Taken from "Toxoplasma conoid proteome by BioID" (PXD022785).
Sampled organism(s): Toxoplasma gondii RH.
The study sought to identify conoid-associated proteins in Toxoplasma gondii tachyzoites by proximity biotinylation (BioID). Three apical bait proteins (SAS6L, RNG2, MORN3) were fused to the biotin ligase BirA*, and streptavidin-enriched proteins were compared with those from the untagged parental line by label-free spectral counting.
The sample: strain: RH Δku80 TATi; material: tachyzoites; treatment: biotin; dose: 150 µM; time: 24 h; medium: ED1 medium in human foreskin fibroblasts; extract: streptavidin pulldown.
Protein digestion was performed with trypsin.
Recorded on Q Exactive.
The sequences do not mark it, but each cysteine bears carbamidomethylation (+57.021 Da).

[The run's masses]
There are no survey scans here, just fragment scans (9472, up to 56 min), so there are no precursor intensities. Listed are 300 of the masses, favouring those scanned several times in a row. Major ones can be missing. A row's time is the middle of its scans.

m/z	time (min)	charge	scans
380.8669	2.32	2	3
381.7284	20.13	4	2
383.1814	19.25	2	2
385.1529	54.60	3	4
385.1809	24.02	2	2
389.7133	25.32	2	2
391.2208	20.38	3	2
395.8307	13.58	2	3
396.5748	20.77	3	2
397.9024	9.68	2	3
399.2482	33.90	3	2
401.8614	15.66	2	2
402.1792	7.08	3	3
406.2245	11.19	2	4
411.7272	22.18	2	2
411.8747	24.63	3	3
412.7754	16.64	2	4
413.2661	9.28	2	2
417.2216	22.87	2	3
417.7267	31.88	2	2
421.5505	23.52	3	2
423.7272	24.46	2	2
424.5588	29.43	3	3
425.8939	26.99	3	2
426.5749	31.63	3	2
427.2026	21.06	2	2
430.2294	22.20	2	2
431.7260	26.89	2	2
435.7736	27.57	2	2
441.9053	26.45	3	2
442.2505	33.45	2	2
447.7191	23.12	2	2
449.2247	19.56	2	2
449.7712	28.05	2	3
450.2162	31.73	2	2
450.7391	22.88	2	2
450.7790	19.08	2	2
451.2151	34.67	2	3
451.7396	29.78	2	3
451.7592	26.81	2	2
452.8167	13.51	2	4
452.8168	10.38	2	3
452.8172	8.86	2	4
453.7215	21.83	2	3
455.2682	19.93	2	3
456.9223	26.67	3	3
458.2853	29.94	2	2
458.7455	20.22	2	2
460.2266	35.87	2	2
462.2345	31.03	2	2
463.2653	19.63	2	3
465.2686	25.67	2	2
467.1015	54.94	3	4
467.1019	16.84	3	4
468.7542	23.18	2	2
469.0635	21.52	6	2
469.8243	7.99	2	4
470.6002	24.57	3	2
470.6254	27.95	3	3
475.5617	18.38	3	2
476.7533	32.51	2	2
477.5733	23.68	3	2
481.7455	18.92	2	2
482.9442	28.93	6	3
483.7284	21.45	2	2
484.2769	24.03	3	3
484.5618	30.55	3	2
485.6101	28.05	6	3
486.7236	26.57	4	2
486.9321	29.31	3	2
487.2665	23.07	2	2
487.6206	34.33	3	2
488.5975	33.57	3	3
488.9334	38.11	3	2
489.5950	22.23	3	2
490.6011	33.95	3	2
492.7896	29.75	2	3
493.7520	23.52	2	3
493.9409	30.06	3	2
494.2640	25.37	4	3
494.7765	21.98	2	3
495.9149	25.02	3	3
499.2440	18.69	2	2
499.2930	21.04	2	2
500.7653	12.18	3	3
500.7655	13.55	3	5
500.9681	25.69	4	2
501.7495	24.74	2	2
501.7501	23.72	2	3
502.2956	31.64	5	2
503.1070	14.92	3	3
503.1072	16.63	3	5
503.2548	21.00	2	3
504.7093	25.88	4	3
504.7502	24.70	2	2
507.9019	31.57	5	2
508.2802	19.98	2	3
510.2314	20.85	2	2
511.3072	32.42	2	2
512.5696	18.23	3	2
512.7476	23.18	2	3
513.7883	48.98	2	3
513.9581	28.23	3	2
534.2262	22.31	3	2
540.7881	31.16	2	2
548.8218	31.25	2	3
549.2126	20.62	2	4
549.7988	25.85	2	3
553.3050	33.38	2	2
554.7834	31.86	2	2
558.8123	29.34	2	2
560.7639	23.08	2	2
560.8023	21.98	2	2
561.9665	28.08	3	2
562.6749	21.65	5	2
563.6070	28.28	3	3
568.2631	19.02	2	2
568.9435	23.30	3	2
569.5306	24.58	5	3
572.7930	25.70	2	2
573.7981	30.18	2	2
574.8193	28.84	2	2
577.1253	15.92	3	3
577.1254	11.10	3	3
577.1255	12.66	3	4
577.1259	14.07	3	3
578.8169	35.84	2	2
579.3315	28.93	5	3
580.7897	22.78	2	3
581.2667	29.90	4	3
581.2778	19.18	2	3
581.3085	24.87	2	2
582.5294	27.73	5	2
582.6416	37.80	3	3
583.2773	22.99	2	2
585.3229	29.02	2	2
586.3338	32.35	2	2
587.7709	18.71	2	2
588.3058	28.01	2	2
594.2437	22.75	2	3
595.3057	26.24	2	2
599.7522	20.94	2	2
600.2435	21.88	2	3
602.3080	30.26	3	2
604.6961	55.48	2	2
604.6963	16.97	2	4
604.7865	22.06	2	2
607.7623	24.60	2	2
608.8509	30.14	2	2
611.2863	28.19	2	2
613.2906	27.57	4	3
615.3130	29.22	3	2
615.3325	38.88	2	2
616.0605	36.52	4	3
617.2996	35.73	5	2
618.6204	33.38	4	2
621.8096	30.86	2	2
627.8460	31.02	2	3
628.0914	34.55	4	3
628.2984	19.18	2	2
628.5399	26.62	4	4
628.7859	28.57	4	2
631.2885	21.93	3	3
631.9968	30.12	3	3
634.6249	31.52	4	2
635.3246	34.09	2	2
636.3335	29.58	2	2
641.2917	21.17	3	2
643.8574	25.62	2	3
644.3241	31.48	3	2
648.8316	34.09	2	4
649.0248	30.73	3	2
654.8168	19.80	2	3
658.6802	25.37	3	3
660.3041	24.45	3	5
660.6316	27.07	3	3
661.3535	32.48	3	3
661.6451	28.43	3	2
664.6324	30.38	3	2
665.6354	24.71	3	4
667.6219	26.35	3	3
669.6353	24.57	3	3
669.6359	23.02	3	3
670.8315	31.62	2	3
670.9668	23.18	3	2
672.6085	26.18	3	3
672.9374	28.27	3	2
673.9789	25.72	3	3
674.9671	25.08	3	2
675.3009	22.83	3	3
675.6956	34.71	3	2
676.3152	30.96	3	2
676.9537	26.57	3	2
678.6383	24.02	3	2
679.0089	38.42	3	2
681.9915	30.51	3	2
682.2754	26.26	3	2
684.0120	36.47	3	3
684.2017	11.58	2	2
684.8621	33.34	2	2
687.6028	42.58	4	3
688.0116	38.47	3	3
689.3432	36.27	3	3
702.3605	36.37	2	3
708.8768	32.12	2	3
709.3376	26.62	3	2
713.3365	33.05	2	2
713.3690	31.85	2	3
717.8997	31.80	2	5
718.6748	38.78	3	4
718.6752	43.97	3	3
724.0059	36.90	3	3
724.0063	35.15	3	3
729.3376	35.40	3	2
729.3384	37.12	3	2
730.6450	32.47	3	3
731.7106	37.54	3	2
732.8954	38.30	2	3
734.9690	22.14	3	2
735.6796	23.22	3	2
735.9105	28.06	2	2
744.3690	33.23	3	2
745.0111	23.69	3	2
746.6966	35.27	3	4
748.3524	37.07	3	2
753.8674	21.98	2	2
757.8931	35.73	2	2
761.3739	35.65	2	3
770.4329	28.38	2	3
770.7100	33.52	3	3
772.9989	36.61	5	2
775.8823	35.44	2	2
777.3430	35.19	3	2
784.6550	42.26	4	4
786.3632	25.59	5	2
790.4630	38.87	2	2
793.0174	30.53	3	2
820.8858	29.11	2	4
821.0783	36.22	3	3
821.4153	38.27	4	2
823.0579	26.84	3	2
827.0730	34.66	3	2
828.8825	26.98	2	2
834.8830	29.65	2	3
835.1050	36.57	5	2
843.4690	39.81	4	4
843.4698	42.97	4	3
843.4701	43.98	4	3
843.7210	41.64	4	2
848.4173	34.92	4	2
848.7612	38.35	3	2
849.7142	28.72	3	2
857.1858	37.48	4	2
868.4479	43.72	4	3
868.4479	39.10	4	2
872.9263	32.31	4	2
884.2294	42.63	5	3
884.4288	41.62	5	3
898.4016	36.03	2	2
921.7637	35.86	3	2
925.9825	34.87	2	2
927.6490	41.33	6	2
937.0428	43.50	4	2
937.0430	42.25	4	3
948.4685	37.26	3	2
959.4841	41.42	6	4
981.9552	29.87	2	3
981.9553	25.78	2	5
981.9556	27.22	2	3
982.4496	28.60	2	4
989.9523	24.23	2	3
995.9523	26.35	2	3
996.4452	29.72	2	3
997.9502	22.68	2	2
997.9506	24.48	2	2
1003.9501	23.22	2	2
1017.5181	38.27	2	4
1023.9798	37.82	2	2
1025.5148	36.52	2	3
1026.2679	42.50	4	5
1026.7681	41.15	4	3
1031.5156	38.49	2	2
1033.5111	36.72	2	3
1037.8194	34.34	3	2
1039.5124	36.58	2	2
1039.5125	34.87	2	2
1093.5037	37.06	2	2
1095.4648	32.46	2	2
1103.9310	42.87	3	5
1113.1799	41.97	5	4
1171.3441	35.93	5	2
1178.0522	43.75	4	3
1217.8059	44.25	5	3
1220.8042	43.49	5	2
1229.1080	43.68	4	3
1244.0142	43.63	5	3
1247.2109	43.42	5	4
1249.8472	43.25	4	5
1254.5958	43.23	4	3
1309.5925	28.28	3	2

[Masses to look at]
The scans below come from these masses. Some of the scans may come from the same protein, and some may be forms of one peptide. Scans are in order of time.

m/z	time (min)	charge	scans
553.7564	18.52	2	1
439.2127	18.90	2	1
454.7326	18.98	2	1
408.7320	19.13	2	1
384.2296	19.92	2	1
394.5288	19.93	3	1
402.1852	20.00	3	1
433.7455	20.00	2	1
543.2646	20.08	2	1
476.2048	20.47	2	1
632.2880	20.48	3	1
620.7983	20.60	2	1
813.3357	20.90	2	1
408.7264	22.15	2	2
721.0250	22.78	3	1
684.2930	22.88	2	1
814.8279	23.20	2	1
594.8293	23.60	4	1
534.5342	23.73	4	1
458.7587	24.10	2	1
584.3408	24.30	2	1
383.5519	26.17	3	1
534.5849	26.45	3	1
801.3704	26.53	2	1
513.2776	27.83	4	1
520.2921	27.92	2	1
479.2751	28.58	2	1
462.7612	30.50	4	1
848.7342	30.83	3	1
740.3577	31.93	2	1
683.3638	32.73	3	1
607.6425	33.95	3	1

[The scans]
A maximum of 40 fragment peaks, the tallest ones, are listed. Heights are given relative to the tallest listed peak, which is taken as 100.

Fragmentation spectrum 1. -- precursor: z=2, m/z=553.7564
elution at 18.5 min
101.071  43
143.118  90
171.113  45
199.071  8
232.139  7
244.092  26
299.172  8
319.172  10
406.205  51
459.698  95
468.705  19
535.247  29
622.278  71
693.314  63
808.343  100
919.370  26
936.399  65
Proposed sequence: AVQDASESSGR
Certainty: 99%
Source protein: Uncharacterized protein (BN1205_080810, A0A125YTG1)
Identified fragments:
imm Q: 101.07
a2: 143.12
b2: 171.11
y2: 232.14
internal-QD: 244.09
b3: 299.17
y3: 319.17
y4: 406.21
y9-H2O²⁺: 459.70
y9²⁺: 468.71
y5: 535.25
y6: 622.28
y7: 693.31
y8: 808.34
y9-NH3: 919.37
y9: 936.40

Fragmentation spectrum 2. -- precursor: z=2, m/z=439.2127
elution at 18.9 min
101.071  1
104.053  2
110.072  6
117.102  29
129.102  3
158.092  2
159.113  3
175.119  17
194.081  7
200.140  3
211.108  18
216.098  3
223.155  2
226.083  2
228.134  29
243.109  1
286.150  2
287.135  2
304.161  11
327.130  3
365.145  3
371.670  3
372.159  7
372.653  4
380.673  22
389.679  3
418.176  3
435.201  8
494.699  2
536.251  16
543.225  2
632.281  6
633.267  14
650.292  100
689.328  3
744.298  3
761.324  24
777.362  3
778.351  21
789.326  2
Proposed sequence: VQNTMER
Certainty: 99%
Source protein: Putative transmembrane protein (BN1205_013530, A0A125YPD9)
Identified fragments:
imm Q: 101.07
imm M: 104.05
y1-NH3: 158.09
y1: 175.12
a2: 200.14
b2-NH3: 211.11
internal-NT: 216.10
b2: 228.13
internal-QN: 243.11
y2-H2O: 286.15
y2-NH3: 287.14
y2: 304.16
y6-H2O²⁺: 380.67
y6²⁺: 389.68
y3-NH3: 418.18
y3: 435.20
y4: 536.25
y5-H2O: 632.28
y5-NH3: 633.27
y5: 650.29
y6-NH3: 761.32
y6: 778.35

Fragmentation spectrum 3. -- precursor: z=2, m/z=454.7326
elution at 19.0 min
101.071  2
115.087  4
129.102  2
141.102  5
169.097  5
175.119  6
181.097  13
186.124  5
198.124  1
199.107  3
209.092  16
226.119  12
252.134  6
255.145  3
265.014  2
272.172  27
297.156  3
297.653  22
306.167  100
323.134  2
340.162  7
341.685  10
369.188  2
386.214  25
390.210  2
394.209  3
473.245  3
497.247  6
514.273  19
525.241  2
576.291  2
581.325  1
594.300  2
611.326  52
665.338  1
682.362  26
Proposed sequence: EPAPQNPR
Certainty: 99%
Source protein: Putative transmembrane protein (BN1205_013530, A0A125YPD9)
Identified fragments:
imm Q: 101.07
internal-PA-CO: 141.10
internal-PA: 169.10
y1: 175.12
internal-PQ-CO: 198.12
a2: 199.11
b2-H2O: 209.09
internal-PQ: 226.12
y2-NH3: 255.15
y2: 272.17
internal-APQ: 297.16
y5-NH3²⁺: 297.65
y5²⁺: 306.17
internal-PQN: 340.16
y6²⁺: 341.69
y3-NH3: 369.19
y3: 386.21
y7²⁺: 390.21
internal-PAPQ: 394.21
y4-NH3: 497.25
y4: 514.27
y5-NH3: 594.30
y5: 611.33
y6-NH3: 665.34
y6: 682.36

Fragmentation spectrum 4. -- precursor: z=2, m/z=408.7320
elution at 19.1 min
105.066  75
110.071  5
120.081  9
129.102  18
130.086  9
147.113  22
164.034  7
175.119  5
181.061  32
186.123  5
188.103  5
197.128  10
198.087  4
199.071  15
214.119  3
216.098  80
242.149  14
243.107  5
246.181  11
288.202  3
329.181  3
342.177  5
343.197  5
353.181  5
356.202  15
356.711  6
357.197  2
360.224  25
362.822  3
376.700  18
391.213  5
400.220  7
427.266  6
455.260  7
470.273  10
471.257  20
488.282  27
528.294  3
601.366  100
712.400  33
Proposed sequence: SQIQNVK
Certainty: 99%
Source protein: 60S ribosomal protein L13 (TGVEG_263050, A0A125YII2)
Identified fragments:
y1-H2O: 129.10
y1-NH3: 130.09
y1: 147.11
internal-NV-CO: 186.12
a2: 188.10
b2-H2O: 198.09
b2-NH3: 199.07
internal-NV: 214.12
b2: 216.10
internal-QI: 242.15
internal-QN: 243.11
y2: 246.18
b3: 329.18
internal-QNV: 342.18
y3-NH3: 343.20
y3: 360.22
prec-NH3²⁺: 400.22
internal-IQNV: 455.26
y4-H2O: 470.27
y4-NH3: 471.26
y4: 488.28
y5: 601.37
y6-NH3: 712.40

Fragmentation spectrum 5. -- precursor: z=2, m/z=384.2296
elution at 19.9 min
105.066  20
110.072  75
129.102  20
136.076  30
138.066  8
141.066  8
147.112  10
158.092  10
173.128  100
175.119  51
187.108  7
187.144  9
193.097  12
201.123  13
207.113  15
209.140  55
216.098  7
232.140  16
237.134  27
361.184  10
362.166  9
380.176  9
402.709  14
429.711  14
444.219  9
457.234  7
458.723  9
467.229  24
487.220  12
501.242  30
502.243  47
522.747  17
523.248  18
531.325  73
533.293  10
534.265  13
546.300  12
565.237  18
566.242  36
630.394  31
Proposed sequence: HVSVIGR
Certainty: 95%
Source protein: Mitochondrial NADPH:adrenodoxin oxidoreductase,putative (BN1205_073460, V4ZIH6)
Identified fragments:
imm H: 110.07
y1-NH3: 158.09
y1: 175.12
a2: 209.14
y2: 232.14
b2: 237.13
y5: 531.33
y6: 630.39

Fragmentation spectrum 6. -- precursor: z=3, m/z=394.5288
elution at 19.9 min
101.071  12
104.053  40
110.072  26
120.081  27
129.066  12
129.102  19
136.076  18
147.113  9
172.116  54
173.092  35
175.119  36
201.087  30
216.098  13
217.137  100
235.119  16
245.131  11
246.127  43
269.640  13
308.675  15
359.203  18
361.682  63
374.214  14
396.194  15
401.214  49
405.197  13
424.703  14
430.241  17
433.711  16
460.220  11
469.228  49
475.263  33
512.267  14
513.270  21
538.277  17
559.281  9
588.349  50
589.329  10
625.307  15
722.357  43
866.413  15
Proposed sequence: MIAGSPSHPER
Certainty: 99%
Source protein: Putative transmembrane protein (BN1205_013530, A0A125YPD9)
Identified fragments:
internal-AG-CO: 101.07
imm M: 104.05
imm H: 110.07
internal-AG: 129.07
y1: 175.12
internal-AGS: 216.10
a2: 217.14
internal-HP: 235.12
b2: 245.13
y4²⁺: 269.64
y6²⁺: 361.68
y7-H2O²⁺: 396.19
y3: 401.21
y7²⁺: 405.20
y8-H2O²⁺: 424.70
y8²⁺: 433.71
b5: 460.22
y9²⁺: 469.23
y4: 538.28
y5: 625.31
y6: 722.36
y8: 866.41

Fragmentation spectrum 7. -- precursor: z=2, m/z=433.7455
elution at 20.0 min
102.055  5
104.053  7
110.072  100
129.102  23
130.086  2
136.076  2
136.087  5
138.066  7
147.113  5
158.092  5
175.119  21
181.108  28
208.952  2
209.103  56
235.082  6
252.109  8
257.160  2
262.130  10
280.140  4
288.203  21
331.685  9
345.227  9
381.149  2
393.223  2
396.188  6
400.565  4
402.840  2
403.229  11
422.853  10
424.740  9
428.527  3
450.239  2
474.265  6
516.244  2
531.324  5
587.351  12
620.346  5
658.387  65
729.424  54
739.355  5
Proposed sequence: HAALEAVR
Certainty: 99%
Source protein: RNA binding protein, putative (BN1205_107270, B9PZC9)
Identified fragments:
imm E: 102.06
imm H: 110.07
y1-NH3: 158.09
y1: 175.12
a2: 181.11
b2: 209.10
y2-NH3: 257.16
b3-H2O: 262.13
b3: 280.14
y3: 345.23
b4: 393.22
prec-H2O²⁺: 424.74
y4: 474.27
y5: 587.35
y6: 658.39
y7: 729.42

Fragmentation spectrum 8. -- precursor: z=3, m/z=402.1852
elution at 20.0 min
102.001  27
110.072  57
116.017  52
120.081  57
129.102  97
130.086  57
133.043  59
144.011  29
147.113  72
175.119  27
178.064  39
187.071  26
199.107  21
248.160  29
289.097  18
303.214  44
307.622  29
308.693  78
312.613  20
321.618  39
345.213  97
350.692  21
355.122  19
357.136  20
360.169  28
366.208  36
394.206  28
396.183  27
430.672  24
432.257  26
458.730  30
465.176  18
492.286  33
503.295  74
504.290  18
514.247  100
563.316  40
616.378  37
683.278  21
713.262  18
Proposed sequence: CQESHAFPTK
Certainty: 99%
Source protein: Putative transmembrane protein (BN1205_013530, A0A125YPD9)
Identified fragments:
imm H: 110.07
imm F: 120.08
y1-H2O: 129.10
y1-NH3: 130.09
a1: 133.04
y1: 147.11
internal-PT: 199.11
y2: 248.16
b2: 289.10
b5-H2O²⁺: 312.61
b5²⁺: 321.62
y3: 345.21
y6²⁺: 350.69
b6²⁺: 357.14
y7²⁺: 394.21
prec-H2O³⁺: 396.18
b7²⁺: 430.67
y8²⁺: 458.73
y4: 492.29
y9-NH3²⁺: 514.25
y5: 563.32
b6: 713.26

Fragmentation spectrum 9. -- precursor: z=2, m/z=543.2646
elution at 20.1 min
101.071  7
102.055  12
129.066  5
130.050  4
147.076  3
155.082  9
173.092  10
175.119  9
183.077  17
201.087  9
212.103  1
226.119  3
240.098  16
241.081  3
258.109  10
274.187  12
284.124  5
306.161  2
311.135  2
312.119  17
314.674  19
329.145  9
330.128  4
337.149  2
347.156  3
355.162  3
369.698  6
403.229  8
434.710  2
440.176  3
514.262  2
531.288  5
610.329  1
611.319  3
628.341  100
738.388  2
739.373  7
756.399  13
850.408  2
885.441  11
Proposed sequence: EAEQPQEVR
Certainty: 99%
Source protein: Putative transmembrane protein (BN1205_013530, A0A125YPD9)
Identified fragments:
imm Q: 101.07
a1: 102.06
a2: 173.09
y1: 175.12
b2-H2O: 183.08
b2: 201.09
internal-QP: 226.12
internal-EQ-H2O: 240.10
internal-EQ: 258.11
y2: 274.19
y5-NH3²⁺: 306.16
internal-AEQ-H2O: 311.14
b3-H2O: 312.12
y5²⁺: 314.67
internal-AEQ: 329.15
b3: 330.13
internal-EQP-H2O: 337.15
internal-EQP: 355.16
y6-H2O²⁺: 369.70
y3: 403.23
y7-NH3²⁺: 434.71
b4-H2O: 440.18
y4-NH3: 514.26
y4: 531.29
y5-H2O: 610.33
y5-NH3: 611.32
y5: 628.34
y6-H2O: 738.39
y6-NH3: 739.37
y6: 756.40
y7: 885.44

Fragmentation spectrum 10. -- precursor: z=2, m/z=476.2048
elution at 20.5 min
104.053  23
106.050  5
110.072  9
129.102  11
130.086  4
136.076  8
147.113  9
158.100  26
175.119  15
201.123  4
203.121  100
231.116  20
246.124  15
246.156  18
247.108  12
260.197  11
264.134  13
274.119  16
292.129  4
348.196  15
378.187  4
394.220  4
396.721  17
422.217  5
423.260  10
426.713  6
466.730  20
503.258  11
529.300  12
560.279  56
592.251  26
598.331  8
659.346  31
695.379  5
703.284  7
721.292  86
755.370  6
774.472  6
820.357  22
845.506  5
Proposed sequence: MVEDACAR
Certainty: 99%
Source protein: Pyruvate dehydrogenase E1 component subunit alpha (BN1205_006220, B9QC91)
Identified fragments:
imm M: 104.05
y1: 175.12
a2: 203.12
b2: 231.12
y2: 246.16
y5: 592.25
y6-H2O: 703.28
y6: 721.29
y7: 820.36

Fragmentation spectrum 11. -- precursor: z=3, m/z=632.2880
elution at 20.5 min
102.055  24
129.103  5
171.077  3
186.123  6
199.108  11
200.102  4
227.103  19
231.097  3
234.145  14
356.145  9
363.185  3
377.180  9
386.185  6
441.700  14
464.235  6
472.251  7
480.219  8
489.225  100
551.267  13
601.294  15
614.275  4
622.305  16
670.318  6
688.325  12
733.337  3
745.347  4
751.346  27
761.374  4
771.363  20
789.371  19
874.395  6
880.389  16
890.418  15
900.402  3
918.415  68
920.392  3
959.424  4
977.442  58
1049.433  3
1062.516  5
Proposed sequence: IRSDESTEPEEASTESK
Certainty: 99%
Source protein: Putative transmembrane protein (BN1205_013530, A0A125YPD9)
Identified fragments:
imm E: 102.06
y1-H2O: 129.10
internal-EP-CO: 199.11
internal-EP: 227.10
internal-TE: 231.10
y2: 234.15
internal-EPE: 356.15
y3: 363.19
b7-H2O²⁺: 386.19
y4: 464.24
b4: 472.25
y9-H2O²⁺: 480.22
y9²⁺: 489.23
y5: 551.27
b5: 601.29
y6: 622.31
b6-H2O: 670.32
b6: 688.33
y7-H2O: 733.34
y7: 751.35
a7: 761.37
b7-H2O: 771.36
b7: 789.37
y8: 880.39
a8: 890.42
b8-H2O: 900.40
b8: 918.42
y9-H2O: 959.42
y9: 977.44

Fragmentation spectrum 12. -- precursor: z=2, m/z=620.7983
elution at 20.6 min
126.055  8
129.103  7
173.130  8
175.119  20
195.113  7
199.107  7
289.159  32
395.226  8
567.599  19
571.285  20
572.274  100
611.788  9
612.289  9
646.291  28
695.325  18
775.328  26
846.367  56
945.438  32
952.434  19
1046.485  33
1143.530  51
Proposed sequence: PPTVAENGGENR
Certainty: 99%
Source protein: Uncharacterized protein (BN1205_080810, A0A125YTG1)
Identified fragments:
y1: 175.12
b2: 195.11
internal-PT: 199.11
y2: 289.16
b4: 395.23
y11²⁺: 572.27
prec-H2O²⁺: 611.79
prec-NH3²⁺: 612.29
y6: 646.29
y7: 775.33
y8: 846.37
y9: 945.44
b10: 952.43
y10: 1046.49
y11: 1143.53

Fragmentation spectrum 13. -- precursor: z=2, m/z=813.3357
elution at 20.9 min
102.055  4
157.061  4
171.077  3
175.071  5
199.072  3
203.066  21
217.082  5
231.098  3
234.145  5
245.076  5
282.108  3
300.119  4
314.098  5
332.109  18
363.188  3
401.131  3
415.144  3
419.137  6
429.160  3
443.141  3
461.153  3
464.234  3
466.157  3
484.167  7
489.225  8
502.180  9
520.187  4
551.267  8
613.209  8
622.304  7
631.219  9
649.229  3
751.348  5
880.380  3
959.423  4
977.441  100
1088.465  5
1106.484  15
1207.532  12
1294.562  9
Compared with scan 11, the neutral mass is about 269.19 Da lighter. Recurring here: that scan's y3, y4, y5, y6, y7, y8, y9 and y9²⁺. Moved by the same mass: that scan's b4 to 203.07 (b2 here), b5 to 332.11 (b3 here), b6 to 419.14 (b4 here), b7 to 520.19 (b5 here), b8 to 649.23 (b6 here).
Proposed sequence: SDESTEPEEASTESK
Certainty: 99%
Source protein: Putative transmembrane protein (BN1205_013530, A0A125YPD9)
Identified fragments:
imm E: 102.06
a2: 175.07
internal-ES-H2O: 199.07
b2: 203.07
internal-ES: 217.08
internal-TE: 231.10
y2: 234.15
internal-DE: 245.08
b3-H2O: 314.10
b3: 332.11
y3: 363.19
b4-H2O: 401.13
b4: 419.14
y4: 464.23
y9²⁺: 489.23
b5-H2O: 502.18
b5: 520.19
y5: 551.27
y6: 622.30
b6-H2O: 631.22
b6: 649.23
y7: 751.35
y8: 880.38
y9-H2O: 959.42
y9: 977.44
y10-H2O: 1088.47
y10: 1106.48
y11: 1207.53
y12: 1294.56

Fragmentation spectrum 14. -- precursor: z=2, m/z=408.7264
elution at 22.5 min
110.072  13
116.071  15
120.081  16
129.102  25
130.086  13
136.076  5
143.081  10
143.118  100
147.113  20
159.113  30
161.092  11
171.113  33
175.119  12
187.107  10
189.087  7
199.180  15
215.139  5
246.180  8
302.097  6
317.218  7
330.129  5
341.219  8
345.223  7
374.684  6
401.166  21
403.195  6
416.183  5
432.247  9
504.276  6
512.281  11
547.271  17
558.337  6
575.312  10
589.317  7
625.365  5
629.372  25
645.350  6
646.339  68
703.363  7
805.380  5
Proposed sequence: AVVDDAVK
Certainty: 99%
Source protein: Pyruvate dehydrogenase E1 component subunit alpha (BN1205_006220, B9QC91)
Identified fragments:
y1-H2O: 129.10
y1-NH3: 130.09
a2: 143.12
y1: 147.11
b2: 171.11
y2: 246.18
internal-DDA: 302.10
y3: 317.22
internal-VDD: 330.13
internal-VDDA: 401.17
y4: 432.25
y5: 547.27
y6: 646.34

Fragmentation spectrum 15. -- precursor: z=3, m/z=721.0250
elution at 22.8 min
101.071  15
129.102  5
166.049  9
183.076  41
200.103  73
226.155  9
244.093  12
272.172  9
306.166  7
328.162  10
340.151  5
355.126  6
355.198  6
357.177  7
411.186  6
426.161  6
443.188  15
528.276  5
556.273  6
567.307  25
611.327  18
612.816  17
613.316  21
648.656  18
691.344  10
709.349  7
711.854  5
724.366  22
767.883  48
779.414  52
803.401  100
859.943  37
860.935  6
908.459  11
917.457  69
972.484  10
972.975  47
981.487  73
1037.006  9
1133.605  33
Compared with scan 3, the neutral mass is about 1252.60 Da heavier. Recurring here: that scan's y2, y5 and y5²⁺.
Proposed sequence: AQQDIASGQEPKEPAPQNPR
Certainty: 99%
Source protein: Putative transmembrane protein (BN1205_013530, A0A125YPD9)
Identified fragments:
imm Q: 101.07
b2-NH3: 183.08
b2: 200.10
internal-PK: 226.16
internal-QD: 244.09
y2: 272.17
y5²⁺: 306.17
b3: 328.16
internal-EPK: 355.20
internal-QDI: 357.18
b4-NH3: 426.16
b4: 443.19
a5: 528.28
b5: 556.27
y10²⁺: 567.31
y5: 611.33
y13²⁺: 724.37
y14²⁺: 767.88
y7: 779.41
y15²⁺: 803.40
y16²⁺: 859.94
y8: 908.46
y17²⁺: 917.46
y18-H2O²⁺: 972.48
y18-NH3²⁺: 972.98
y18²⁺: 981.49
y19-NH3²⁺: 1037.01
y10: 1133.61

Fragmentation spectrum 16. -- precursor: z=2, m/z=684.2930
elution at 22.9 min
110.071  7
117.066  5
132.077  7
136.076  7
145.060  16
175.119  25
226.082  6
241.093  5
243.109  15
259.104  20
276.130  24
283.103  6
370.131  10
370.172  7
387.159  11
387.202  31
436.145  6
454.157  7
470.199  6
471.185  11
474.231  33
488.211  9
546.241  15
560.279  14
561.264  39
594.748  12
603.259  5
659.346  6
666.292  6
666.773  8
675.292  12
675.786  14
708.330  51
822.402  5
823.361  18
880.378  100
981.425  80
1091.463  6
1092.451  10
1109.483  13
Proposed sequence: SGNQTGDFSSPDR
Certainty: 99%
Source protein: Pyruvate dehydrogenase E1 component subunit alpha (BN1205_006220, B9QC91)
Identified fragments:
a2: 117.07
b2: 145.06
y1: 175.12
b3-H2O: 241.09
internal-NQ: 243.11
b3: 259.10
b4-NH3: 370.13
y3-NH3: 370.17
b4: 387.16
y3: 387.20
b5-H2O: 470.20
b5-NH3: 471.19
y4: 474.23
b5: 488.21
y10-H2O²⁺: 546.24
y5: 561.26
y11-H2O²⁺: 603.26
prec-H2O²⁺: 675.29
prec-NH3²⁺: 675.79
y6: 708.33
y7: 823.36
y8: 880.38
y9: 981.43
y10-H2O: 1091.46
y10-NH3: 1092.45
y10: 1109.48

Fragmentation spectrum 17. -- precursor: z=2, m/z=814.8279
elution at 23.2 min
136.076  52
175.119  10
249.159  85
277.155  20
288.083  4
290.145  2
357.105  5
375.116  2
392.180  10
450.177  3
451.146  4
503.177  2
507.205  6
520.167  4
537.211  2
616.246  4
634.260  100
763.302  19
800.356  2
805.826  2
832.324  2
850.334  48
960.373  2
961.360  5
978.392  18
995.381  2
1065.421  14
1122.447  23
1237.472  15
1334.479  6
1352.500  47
Proposed sequence: YIDDGSQSEPSCDR
Certainty: 99%
Source protein: Uncharacterized protein (BN1205_080810, A0A125YTG1)
Identified fragments:
imm Y: 136.08
y1: 175.12
a2: 249.16
b2: 277.16
internal-DDG: 288.08
y2: 290.15
internal-DDGS: 375.12
b3: 392.18
y3: 450.18
b4: 507.21
y4: 537.21
y5-H2O: 616.25
y5: 634.26
y6: 763.30
prec-H2O²⁺: 805.83
y7-H2O: 832.32
y7: 850.33
y8-H2O: 960.37
y8-NH3: 961.36
y8: 978.39
y9: 1065.42
y10: 1122.45
y11: 1237.47
y12-H2O: 1334.48
y12: 1352.50

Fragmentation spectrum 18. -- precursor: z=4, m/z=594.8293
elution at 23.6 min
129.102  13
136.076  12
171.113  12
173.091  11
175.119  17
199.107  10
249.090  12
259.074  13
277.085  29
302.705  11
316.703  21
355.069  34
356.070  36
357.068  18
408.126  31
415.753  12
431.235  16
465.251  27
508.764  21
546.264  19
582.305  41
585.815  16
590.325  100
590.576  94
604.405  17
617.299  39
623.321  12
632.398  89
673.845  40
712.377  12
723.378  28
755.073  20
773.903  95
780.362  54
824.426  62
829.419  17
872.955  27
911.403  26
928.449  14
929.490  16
Proposed sequence: IKRPHPTTVTYQYRPYVTR
Certainty: 99%
Source protein: Putative transmembrane protein (BN1205_013530, A0A125YPD9)
Identified fragments:
imm Y: 136.08
internal-PT-CO: 171.11
y1: 175.12
internal-PT: 199.11
b5²⁺: 316.70
b7²⁺: 415.75
y14³⁺: 582.31
prec-H2O⁴⁺: 590.33
prec-NH3⁴⁺: 590.58
a5: 604.41
y9²⁺: 623.32
b5: 632.40
y10²⁺: 673.85
y17³⁺: 712.38
y11²⁺: 723.38
y18³⁺: 755.07
y12²⁺: 773.90
y13²⁺: 824.43
y14²⁺: 872.96
Further peaks fit a co-eluting peptide: M(ox)EMYADANAR (2+, m/z 594.24): b2 277.09, b3 408.13, y4 431.24, y5 546.26, y6 617.30, y7 780.36, y8 911.40

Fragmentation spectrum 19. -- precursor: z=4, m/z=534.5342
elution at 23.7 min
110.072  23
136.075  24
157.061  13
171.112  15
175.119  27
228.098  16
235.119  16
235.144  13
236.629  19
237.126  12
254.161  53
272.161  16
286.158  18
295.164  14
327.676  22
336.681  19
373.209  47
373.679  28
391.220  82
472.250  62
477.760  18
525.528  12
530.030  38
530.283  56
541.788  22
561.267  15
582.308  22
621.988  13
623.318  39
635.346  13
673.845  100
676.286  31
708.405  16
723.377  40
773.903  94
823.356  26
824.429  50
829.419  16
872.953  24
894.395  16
Against scan 18, this peptide measures about 241.18 Da lighter. Recurring here: that scan's y1, y9²⁺, y10²⁺, y11²⁺, y12²⁺, y13²⁺, y14²⁺ and y14³⁺. Shifted by that mass, divided by the ion's charge: scan 18's b5 to 391.22 (b3 here), b7²⁺ to 295.16 (b5²⁺ here).
Proposed sequence: RPHPTTVTYQYRPYVTR
Certainty: 99%
Source protein: Putative transmembrane protein (BN1205_013530, A0A125YPD9)
Identified fragments:
imm H: 110.07
imm Y: 136.08
y1: 175.12
internal-PH: 235.12
b2: 254.16
b5-H2O²⁺: 286.16
b5²⁺: 295.16
b6-H2O²⁺: 336.68
b3-H2O: 373.21
b3: 391.22
y7²⁺: 477.76
prec-H2O⁴⁺: 530.03
prec-NH3⁴⁺: 530.28
y8²⁺: 541.79
y14³⁺: 582.31
y9²⁺: 623.32
y5: 635.35
y10²⁺: 673.85
y11²⁺: 723.38
y12²⁺: 773.90
y13²⁺: 824.43
y14²⁺: 872.95

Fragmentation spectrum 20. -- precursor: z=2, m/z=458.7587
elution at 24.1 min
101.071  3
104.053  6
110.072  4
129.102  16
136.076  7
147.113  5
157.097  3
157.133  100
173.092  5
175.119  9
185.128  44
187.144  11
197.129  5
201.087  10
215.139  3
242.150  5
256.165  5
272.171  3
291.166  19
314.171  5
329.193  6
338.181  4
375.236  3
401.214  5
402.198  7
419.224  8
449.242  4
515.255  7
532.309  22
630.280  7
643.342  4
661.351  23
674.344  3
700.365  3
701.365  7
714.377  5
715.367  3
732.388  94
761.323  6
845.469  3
Proposed sequence: ALAELQGSK
Certainty: 99%
Source protein: RNA binding protein, putative (BN1205_107270, B9PZC9)
Identified fragments:
imm Q: 101.07
y1-H2O: 129.10
y1: 147.11
a2: 157.13
internal-AE-CO: 173.09
b2: 185.13
internal-AE: 201.09
internal-LQ: 242.15
b3: 256.17
y3: 291.17
internal-LAE: 314.17
y4-H2O: 401.21
y4-NH3: 402.20
y4: 419.22
y5: 532.31
y6-H2O: 643.34
y6: 661.35
y7-H2O: 714.38
y7-NH3: 715.37
y7: 732.39
y8: 845.47

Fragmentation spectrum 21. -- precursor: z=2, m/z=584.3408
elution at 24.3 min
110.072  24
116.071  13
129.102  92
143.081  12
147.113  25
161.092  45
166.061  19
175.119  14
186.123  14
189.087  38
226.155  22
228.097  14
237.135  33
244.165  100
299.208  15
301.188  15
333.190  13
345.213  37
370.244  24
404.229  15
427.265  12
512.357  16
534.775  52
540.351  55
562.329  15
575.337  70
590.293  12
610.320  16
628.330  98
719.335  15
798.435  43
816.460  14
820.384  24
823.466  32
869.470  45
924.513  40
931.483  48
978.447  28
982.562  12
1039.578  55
Proposed sequence: KGLAGIPADTPK
Certainty: 99%
Source protein: 60S ribosomal protein L13 (TGVEG_263050, A0A125YII2)
Identified fragments:
y1-H2O: 129.10
y1: 147.11
b2: 186.12
y2-H2O: 226.16
y2: 244.17
b3: 299.21
y3: 345.21
b4: 370.24
b5: 427.27
a6: 512.36
b6: 540.35
prec-H2O²⁺: 575.34
y6-H2O: 610.32
y6: 628.33
y8: 798.44
b9: 823.47
y9: 869.47
b10: 924.51
y10: 982.56
y11: 1039.58

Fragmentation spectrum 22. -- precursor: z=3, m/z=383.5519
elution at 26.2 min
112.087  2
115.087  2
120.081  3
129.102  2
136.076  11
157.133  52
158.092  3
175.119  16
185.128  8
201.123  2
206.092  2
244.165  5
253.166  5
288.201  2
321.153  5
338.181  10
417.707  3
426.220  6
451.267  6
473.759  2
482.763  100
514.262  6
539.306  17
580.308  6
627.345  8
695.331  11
Proposed sequence: AILRDEIYR
Certainty: 99%
Source protein: Uncharacterized protein (BN1205_080810, A0A125YTG1)
Identified fragments:
imm R-NH3: 112.09
imm Y: 136.08
a2: 157.13
y1-NH3: 158.09
y1: 175.12
b2: 185.13
y2-NH3: 321.15
y2: 338.18
y6-NH3²⁺: 417.71
y6²⁺: 426.22
y3: 451.27
y7-H2O²⁺: 473.76
y7²⁺: 482.76
internal-LRDE: 514.26
y8²⁺: 539.31
y4: 580.31
y5: 695.33

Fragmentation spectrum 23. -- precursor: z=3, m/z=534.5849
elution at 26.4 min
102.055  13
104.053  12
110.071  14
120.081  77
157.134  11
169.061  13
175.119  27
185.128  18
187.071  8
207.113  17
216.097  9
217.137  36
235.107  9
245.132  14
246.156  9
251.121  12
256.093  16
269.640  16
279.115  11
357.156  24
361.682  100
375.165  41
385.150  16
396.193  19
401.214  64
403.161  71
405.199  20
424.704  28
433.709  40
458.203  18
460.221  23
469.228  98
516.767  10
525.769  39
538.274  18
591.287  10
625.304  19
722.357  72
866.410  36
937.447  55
Relative to scan 6, this peptide measures about 420.17 Da heavier. Recurring here: that scan's y4²⁺, y5, y6, y6²⁺, y7²⁺, y8, y8²⁺ and y9²⁺.
Proposed sequence: EGSFMIAGSPSHPER
Certainty: 99%
Source protein: Putative transmembrane protein (BN1205_013530, A0A125YPD9)
Identified fragments:
a1: 102.06
imm M: 104.05
imm H: 110.07
imm F: 120.08
internal-IA-CO: 157.13
b2-H2O: 169.06
y1: 175.12
internal-IA: 185.13
b2: 187.07
internal-SF-CO: 207.11
internal-AGS: 216.10
internal-MI-CO: 217.14
internal-SF: 235.11
internal-MI: 245.13
internal-FM-CO: 251.12
b3-H2O: 256.09
y4²⁺: 269.64
internal-FM: 279.12
y6²⁺: 361.68
y7-H2O²⁺: 396.19
y3: 401.21
b4-H2O: 403.16
y7²⁺: 405.20
y8-H2O²⁺: 424.70
y8²⁺: 433.71
y9-H2O²⁺: 460.22
y9²⁺: 469.23
y10-H2O²⁺: 516.77
y10²⁺: 525.77
y4: 538.27
y11²⁺: 591.29
y5: 625.30
y6: 722.36
y8: 866.41
y9: 937.45

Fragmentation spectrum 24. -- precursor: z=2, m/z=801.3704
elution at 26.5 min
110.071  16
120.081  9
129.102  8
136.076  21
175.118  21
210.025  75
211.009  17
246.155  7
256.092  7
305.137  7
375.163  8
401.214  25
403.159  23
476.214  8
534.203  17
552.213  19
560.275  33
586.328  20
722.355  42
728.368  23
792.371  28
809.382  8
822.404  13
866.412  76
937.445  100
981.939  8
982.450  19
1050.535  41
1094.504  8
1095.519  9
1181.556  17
Same neutral mass as scan 23, in a different charge state and at about the same time. Recurring here: scan 23's y1, y3, y6, y8 and y9.
Proposed sequence: EGSFMIAGSPSHPER
Certainty: 99%
Source protein: Putative transmembrane protein (BN1205_013530, A0A125YPD9)
Identified fragments:
imm H: 110.07
imm F: 120.08
y1: 175.12
b3-H2O: 256.09
y3: 401.21
b4-H2O: 403.16
b5-H2O: 534.20
b5: 552.21
y6: 722.36
prec-H2O²⁺: 792.37
y7: 809.38
y8: 866.41
y9: 937.45
y10: 1050.54
y11: 1181.56

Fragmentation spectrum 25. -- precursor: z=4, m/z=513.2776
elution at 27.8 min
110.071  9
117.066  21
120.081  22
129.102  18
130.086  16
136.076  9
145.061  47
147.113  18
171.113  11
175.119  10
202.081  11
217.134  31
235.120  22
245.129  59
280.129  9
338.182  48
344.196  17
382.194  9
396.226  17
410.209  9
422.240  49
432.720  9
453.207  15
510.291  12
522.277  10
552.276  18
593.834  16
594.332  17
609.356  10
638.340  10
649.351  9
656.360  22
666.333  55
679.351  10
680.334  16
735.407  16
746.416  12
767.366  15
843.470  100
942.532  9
Proposed sequence: SGGPRPGGPTPFVPHVYTVK
Certainty: 99%
Source protein: RNA binding protein, putative (BN1205_107270, B9PZC9)
Identified fragments:
imm H: 110.07
a2: 117.07
imm F: 120.08
y1-H2O: 129.10
y1-NH3: 130.09
imm Y: 136.08
b2: 145.06
y1: 147.11
b3: 202.08
internal-PF-CO: 217.13
internal-PH: 235.12
internal-PF: 245.13
internal-PFV: 344.20
b9²⁺: 382.19
y10³⁺: 396.23
y7²⁺: 422.24
b10²⁺: 432.72
y4: 510.29
y10²⁺: 593.83
y10²⁺ isotope: 594.33
y5: 609.36
a8: 638.34
b8: 666.33
y6: 746.42
y7: 843.47
y8: 942.53

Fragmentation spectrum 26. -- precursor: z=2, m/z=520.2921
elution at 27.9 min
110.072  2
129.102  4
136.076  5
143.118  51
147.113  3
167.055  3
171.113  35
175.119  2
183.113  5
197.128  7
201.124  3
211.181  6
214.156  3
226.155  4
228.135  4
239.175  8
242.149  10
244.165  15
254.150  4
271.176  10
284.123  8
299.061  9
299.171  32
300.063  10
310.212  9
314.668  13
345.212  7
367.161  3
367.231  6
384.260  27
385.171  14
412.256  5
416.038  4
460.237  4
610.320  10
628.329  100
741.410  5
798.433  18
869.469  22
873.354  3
Compared with scan 21, the neutral mass is about 128.10 Da lighter. Recurring here: that scan's y1, y2, y3, y6, y8 and y9. Moved by the same mass: that scan's b3 to 171.11 (b2 here), b4 to 242.15 (b3 here), b5 to 299.17 (b4 here), b6 to 412.26 (b5 here).
Proposed sequence: GLAGIPADTPK
Certainty: 99%
Source protein: 60S ribosomal protein L13 (TGVEG_263050, A0A125YII2)
Identified fragments:
y1-H2O: 129.10
a2: 143.12
y1: 147.11
b2: 171.11
a3: 214.16
y2-H2O: 226.16
b3: 242.15
y2: 244.17
a4: 271.18
internal-PAD: 284.12
b4: 299.17
y6²⁺: 314.67
y3: 345.21
a5: 384.26
internal-PADT: 385.17
b5: 412.26
y4: 460.24
y6-H2O: 610.32
y6: 628.33
y7: 741.41
y8: 798.43
y9: 869.47

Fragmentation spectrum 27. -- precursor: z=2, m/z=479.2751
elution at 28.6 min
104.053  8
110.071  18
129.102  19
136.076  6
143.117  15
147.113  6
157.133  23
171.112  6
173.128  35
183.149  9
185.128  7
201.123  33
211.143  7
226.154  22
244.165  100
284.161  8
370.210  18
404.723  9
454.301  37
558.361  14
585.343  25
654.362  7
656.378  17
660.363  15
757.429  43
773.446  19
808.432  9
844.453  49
Proposed sequence: ISTAMPIPK
Certainty: 99%
Source protein: 60S ribosomal protein L13 (TGVEG_263050, A0A125YII2)
Identified fragments:
imm M: 104.05
y1-H2O: 129.10
y1: 147.11
a2: 173.13
internal-PI-CO: 183.15
b2: 201.12
internal-PI: 211.14
y2-H2O: 226.15
y2: 244.17
b3-H2O: 284.16
y7-H2O²⁺: 370.21
y4: 454.30
y5: 585.34
y6: 656.38
y7: 757.43
y8: 844.45

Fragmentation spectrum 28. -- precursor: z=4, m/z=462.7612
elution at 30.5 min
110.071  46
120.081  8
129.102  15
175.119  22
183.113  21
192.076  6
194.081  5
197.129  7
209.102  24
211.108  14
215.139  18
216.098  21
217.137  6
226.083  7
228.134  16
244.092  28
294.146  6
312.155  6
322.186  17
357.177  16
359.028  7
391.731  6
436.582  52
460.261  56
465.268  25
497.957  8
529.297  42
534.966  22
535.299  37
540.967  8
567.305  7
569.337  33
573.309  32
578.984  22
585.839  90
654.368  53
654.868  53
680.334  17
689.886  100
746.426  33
Proposed sequence: LNEIAHIQFGRPPSLR
Certainty: 99%
Source protein: Uncharacterized protein (BN1205_080810, A0A125YTG1)
Identified fragments:
imm H: 110.07
imm F: 120.08
y1: 175.12
internal-AH: 209.10
b2-NH3: 211.11
internal-NE-CO: 216.10
internal-NE-H2O: 226.08
b2: 228.13
internal-NE: 244.09
internal-IAH: 322.19
b3: 357.18
y7²⁺: 391.73
y11³⁺: 436.58
y8²⁺: 465.27
y13³⁺: 497.96
y9²⁺: 529.30
y14³⁺: 540.97
y5: 569.34
y15³⁺: 578.98
y10²⁺: 585.84
y11²⁺: 654.37
y11²⁺ isotope: 654.87
y12²⁺: 689.89
y13²⁺: 746.43

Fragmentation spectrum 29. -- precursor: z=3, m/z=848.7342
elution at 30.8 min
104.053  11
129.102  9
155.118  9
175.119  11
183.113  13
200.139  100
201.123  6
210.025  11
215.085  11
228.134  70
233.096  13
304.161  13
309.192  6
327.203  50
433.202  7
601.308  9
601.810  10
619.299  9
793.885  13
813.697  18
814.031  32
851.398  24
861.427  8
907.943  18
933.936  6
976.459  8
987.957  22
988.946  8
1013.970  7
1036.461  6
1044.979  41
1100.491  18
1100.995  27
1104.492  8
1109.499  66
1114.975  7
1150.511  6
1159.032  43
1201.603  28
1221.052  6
Proposed sequence: NLVENCLDEQQPKDELSVEER
Certainty: 99%
Source protein: 14-3-3 protein (BN1205_049880, B9Q0N7)
Identified fragments:
y1: 175.12
internal-LS-H2O: 183.11
a2: 200.14
internal-LS: 201.12
b2: 228.13
y2: 304.16
b3-H2O: 309.19
b3: 327.20
y3: 433.20
y10²⁺: 601.31
y10²⁺ isotope: 601.81
y5: 619.30
y13²⁺: 793.89
y14²⁺: 851.40
y7: 861.43
y15²⁺: 907.94
y8: 976.46
y16²⁺: 987.96
y17-NH3²⁺: 1036.46
y17²⁺: 1044.98
y18-H2O²⁺: 1100.49
y18-NH3²⁺: 1101.00
y18²⁺: 1109.50
y19-NH3²⁺: 1150.51
y19²⁺: 1159.03
y10: 1201.60

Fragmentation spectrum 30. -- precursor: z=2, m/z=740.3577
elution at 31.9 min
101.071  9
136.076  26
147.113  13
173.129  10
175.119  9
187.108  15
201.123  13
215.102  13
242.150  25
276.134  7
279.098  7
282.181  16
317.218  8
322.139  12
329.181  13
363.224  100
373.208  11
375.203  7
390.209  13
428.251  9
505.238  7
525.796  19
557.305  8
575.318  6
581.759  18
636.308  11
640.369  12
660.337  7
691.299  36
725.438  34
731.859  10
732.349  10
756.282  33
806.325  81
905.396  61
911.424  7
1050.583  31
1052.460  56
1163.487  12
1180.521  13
Proposed sequence: VSIQFVN(deam)GEDQSR
Certainty: 99%
Source protein: Uncharacterized protein (BN1205_080810, A0A125YTG1)
Identified fragments:
imm Q: 101.07
internal-SI-CO: 173.13
y1: 175.12
b2: 187.11
internal-SI: 201.12
internal-VN(deam): 215.10
internal-IQ: 242.15
internal-QF: 276.13
b3-H2O: 282.18
internal-SIQ: 329.18
internal-QFV: 375.20
y3: 390.21
b4: 428.25
y4: 505.24
b5-H2O: 557.31
b5: 575.32
y10-H2O²⁺: 581.76
y6: 691.30
y7: 806.33
y8: 905.40
y9: 1052.46
y10-NH3: 1163.49
y10: 1180.52

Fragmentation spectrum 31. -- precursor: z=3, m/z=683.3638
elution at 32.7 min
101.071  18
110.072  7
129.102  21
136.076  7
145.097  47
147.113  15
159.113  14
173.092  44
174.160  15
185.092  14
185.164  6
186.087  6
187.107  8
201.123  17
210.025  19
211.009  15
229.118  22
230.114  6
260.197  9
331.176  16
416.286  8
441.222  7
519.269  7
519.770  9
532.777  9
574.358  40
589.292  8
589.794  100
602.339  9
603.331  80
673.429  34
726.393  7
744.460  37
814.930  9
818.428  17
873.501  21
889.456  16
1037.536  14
Proposed sequence: TAGFVHLYTGQEAVSAGVIK
Certainty: 99%
Source protein: Pyruvate dehydrogenase E1 component subunit alpha (BN1205_006220, B9QC91)
Identified fragments:
imm Q: 101.07
imm H: 110.07
y1-H2O: 129.10
imm Y: 136.08
a2: 145.10
y1: 147.11
b2: 173.09
b3: 230.11
y2: 260.20
y4: 416.29
internal-GFVH: 441.22
y6: 574.36
y7: 673.43
b7: 726.39
y8: 744.46
y9: 873.50
b8: 889.46

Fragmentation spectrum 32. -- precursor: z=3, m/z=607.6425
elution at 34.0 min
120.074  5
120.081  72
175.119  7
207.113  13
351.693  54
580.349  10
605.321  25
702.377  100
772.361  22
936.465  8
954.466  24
Proposed sequence: LTDHSFALSFPTETVR
Certainty: 90%
Source protein: Uncharacterized protein (BN1205_080810, A0A125YTG1)
Identified fragments:
imm F: 120.08
y1: 175.12
y6²⁺: 351.69
y5: 605.32
y6: 702.38
b7: 772.36
y8: 936.47
b9-H2O: 954.47

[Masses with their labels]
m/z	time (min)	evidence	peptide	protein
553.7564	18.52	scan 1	AVQDASESSGR	Uncharacterized protein (A0A125YTG1)
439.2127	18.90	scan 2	VQNTMER	Putative transmembrane protein (A0A125YPD9)
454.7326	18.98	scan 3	EPAPQNPR	Putative transmembrane protein (A0A125YPD9)
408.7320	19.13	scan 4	SQIQNVK	60S ribosomal protein L13 (A0A125YII2)
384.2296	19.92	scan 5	HVSVIGR	Mitochondrial NADPH:adrenodoxin oxidoreductase,putative (V4ZIH6)
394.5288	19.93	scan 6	MIAGSPSHPER	Putative transmembrane protein (A0A125YPD9)
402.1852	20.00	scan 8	CQESHAFPTK	Putative transmembrane protein (A0A125YPD9)
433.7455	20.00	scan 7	HAALEAVR	RNA binding protein, putative (B9PZC9)
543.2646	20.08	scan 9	EAEQPQEVR	Putative transmembrane protein (A0A125YPD9)
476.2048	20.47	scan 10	MVEDACAR	Pyruvate dehydrogenase E1 component subunit alpha (B9QC91)
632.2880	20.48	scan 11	IRSDESTEPEEASTESK	Putative transmembrane protein (A0A125YPD9)
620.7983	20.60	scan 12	PPTVAENGGENR	Uncharacterized protein (A0A125YTG1)
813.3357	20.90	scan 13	SDESTEPEEASTESK	Putative transmembrane protein (A0A125YPD9)
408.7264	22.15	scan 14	AVVDDAVK	Pyruvate dehydrogenase E1 component subunit alpha (B9QC91)
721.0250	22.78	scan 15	AQQDIASGQEPKEPAPQNPR	Putative transmembrane protein (A0A125YPD9)
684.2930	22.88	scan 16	SGNQTGDFSSPDR	Pyruvate dehydrogenase E1 component subunit alpha (B9QC91)
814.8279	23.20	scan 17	YIDDGSQSEPSCDR	Uncharacterized protein (A0A125YTG1)
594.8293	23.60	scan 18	IKRPHPTTVTYQYRPYVTR	Putative transmembrane protein (A0A125YPD9)
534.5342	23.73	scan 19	RPHPTTVTYQYRPYVTR	Putative transmembrane protein (A0A125YPD9)
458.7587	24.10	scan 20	ALAELQGSK	RNA binding protein, putative (B9PZC9)
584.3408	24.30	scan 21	KGLAGIPADTPK	60S ribosomal protein L13 (A0A125YII2)
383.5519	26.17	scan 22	AILRDEIYR	Uncharacterized protein (A0A125YTG1)
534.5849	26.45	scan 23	EGSFMIAGSPSHPER	Putative transmembrane protein (A0A125YPD9)
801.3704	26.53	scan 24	EGSFMIAGSPSHPER	Putative transmembrane protein (A0A125YPD9)
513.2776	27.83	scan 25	SGGPRPGGPTPFVPHVYTVK	RNA binding protein, putative (B9PZC9)
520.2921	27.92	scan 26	GLAGIPADTPK	60S ribosomal protein L13 (A0A125YII2)
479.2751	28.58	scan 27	ISTAMPIPK	60S ribosomal protein L13 (A0A125YII2)
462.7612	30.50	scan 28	LNEIAHIQFGRPPSLR	Uncharacterized protein (A0A125YTG1)
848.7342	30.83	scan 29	NLVENCLDEQQPKDELSVEER	14-3-3 protein (B9Q0N7)
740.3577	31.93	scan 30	VSIQFVN(deam)GEDQSR	Uncharacterized protein (A0A125YTG1)
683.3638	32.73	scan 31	TAGFVHLYTGQEAVSAGVIK	Pyruvate dehydrogenase E1 component subunit alpha (B9QC91)
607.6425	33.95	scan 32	LTDHSFALSFPTETVR	Uncharacterized protein (A0A125YTG1)

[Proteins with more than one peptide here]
- Scans 1, 12, 17, 22, 28, 30 and 32: 7 peptides of Uncharacterized protein (BN1205_080810, A0A125YTG1). These scans cover residues 3-14, 85-104, 114-126, 228-243, 460-475 and 494-507 of its 512 residues.
- Scans 2, 3, 6, 8, 9, 11, 13, 15, 18, 19, 23 and 24: 11 peptides of Putative transmembrane protein (BN1205_013530, A0A125YPD9). These scans cover residues 3-17, 57-73, 92-101, 185-213, 217-235 and 331-337 of its 345 residues.
- Scans 4, 21, 26 and 27: 4 peptides of 60S ribosomal protein L13 (TGVEG_263050, A0A125YII2). These scans cover residues 276-294 and 298-306 of its 355 residues.
- Scans 7, 20 and 25: 3 peptides of RNA binding protein, putative (BN1205_107270, B9PZC9). These scans cover residues 85-104, 157-165 and 348-355 of its 372 residues.
- Scans 10, 14, 16 and 31: 4 peptides of Pyruvate dehydrogenase E1 component subunit alpha (BN1205_006220, B9QC91). These scans cover residues 228-240, 270-277, 284-303 and 553-560 of its 635 residues.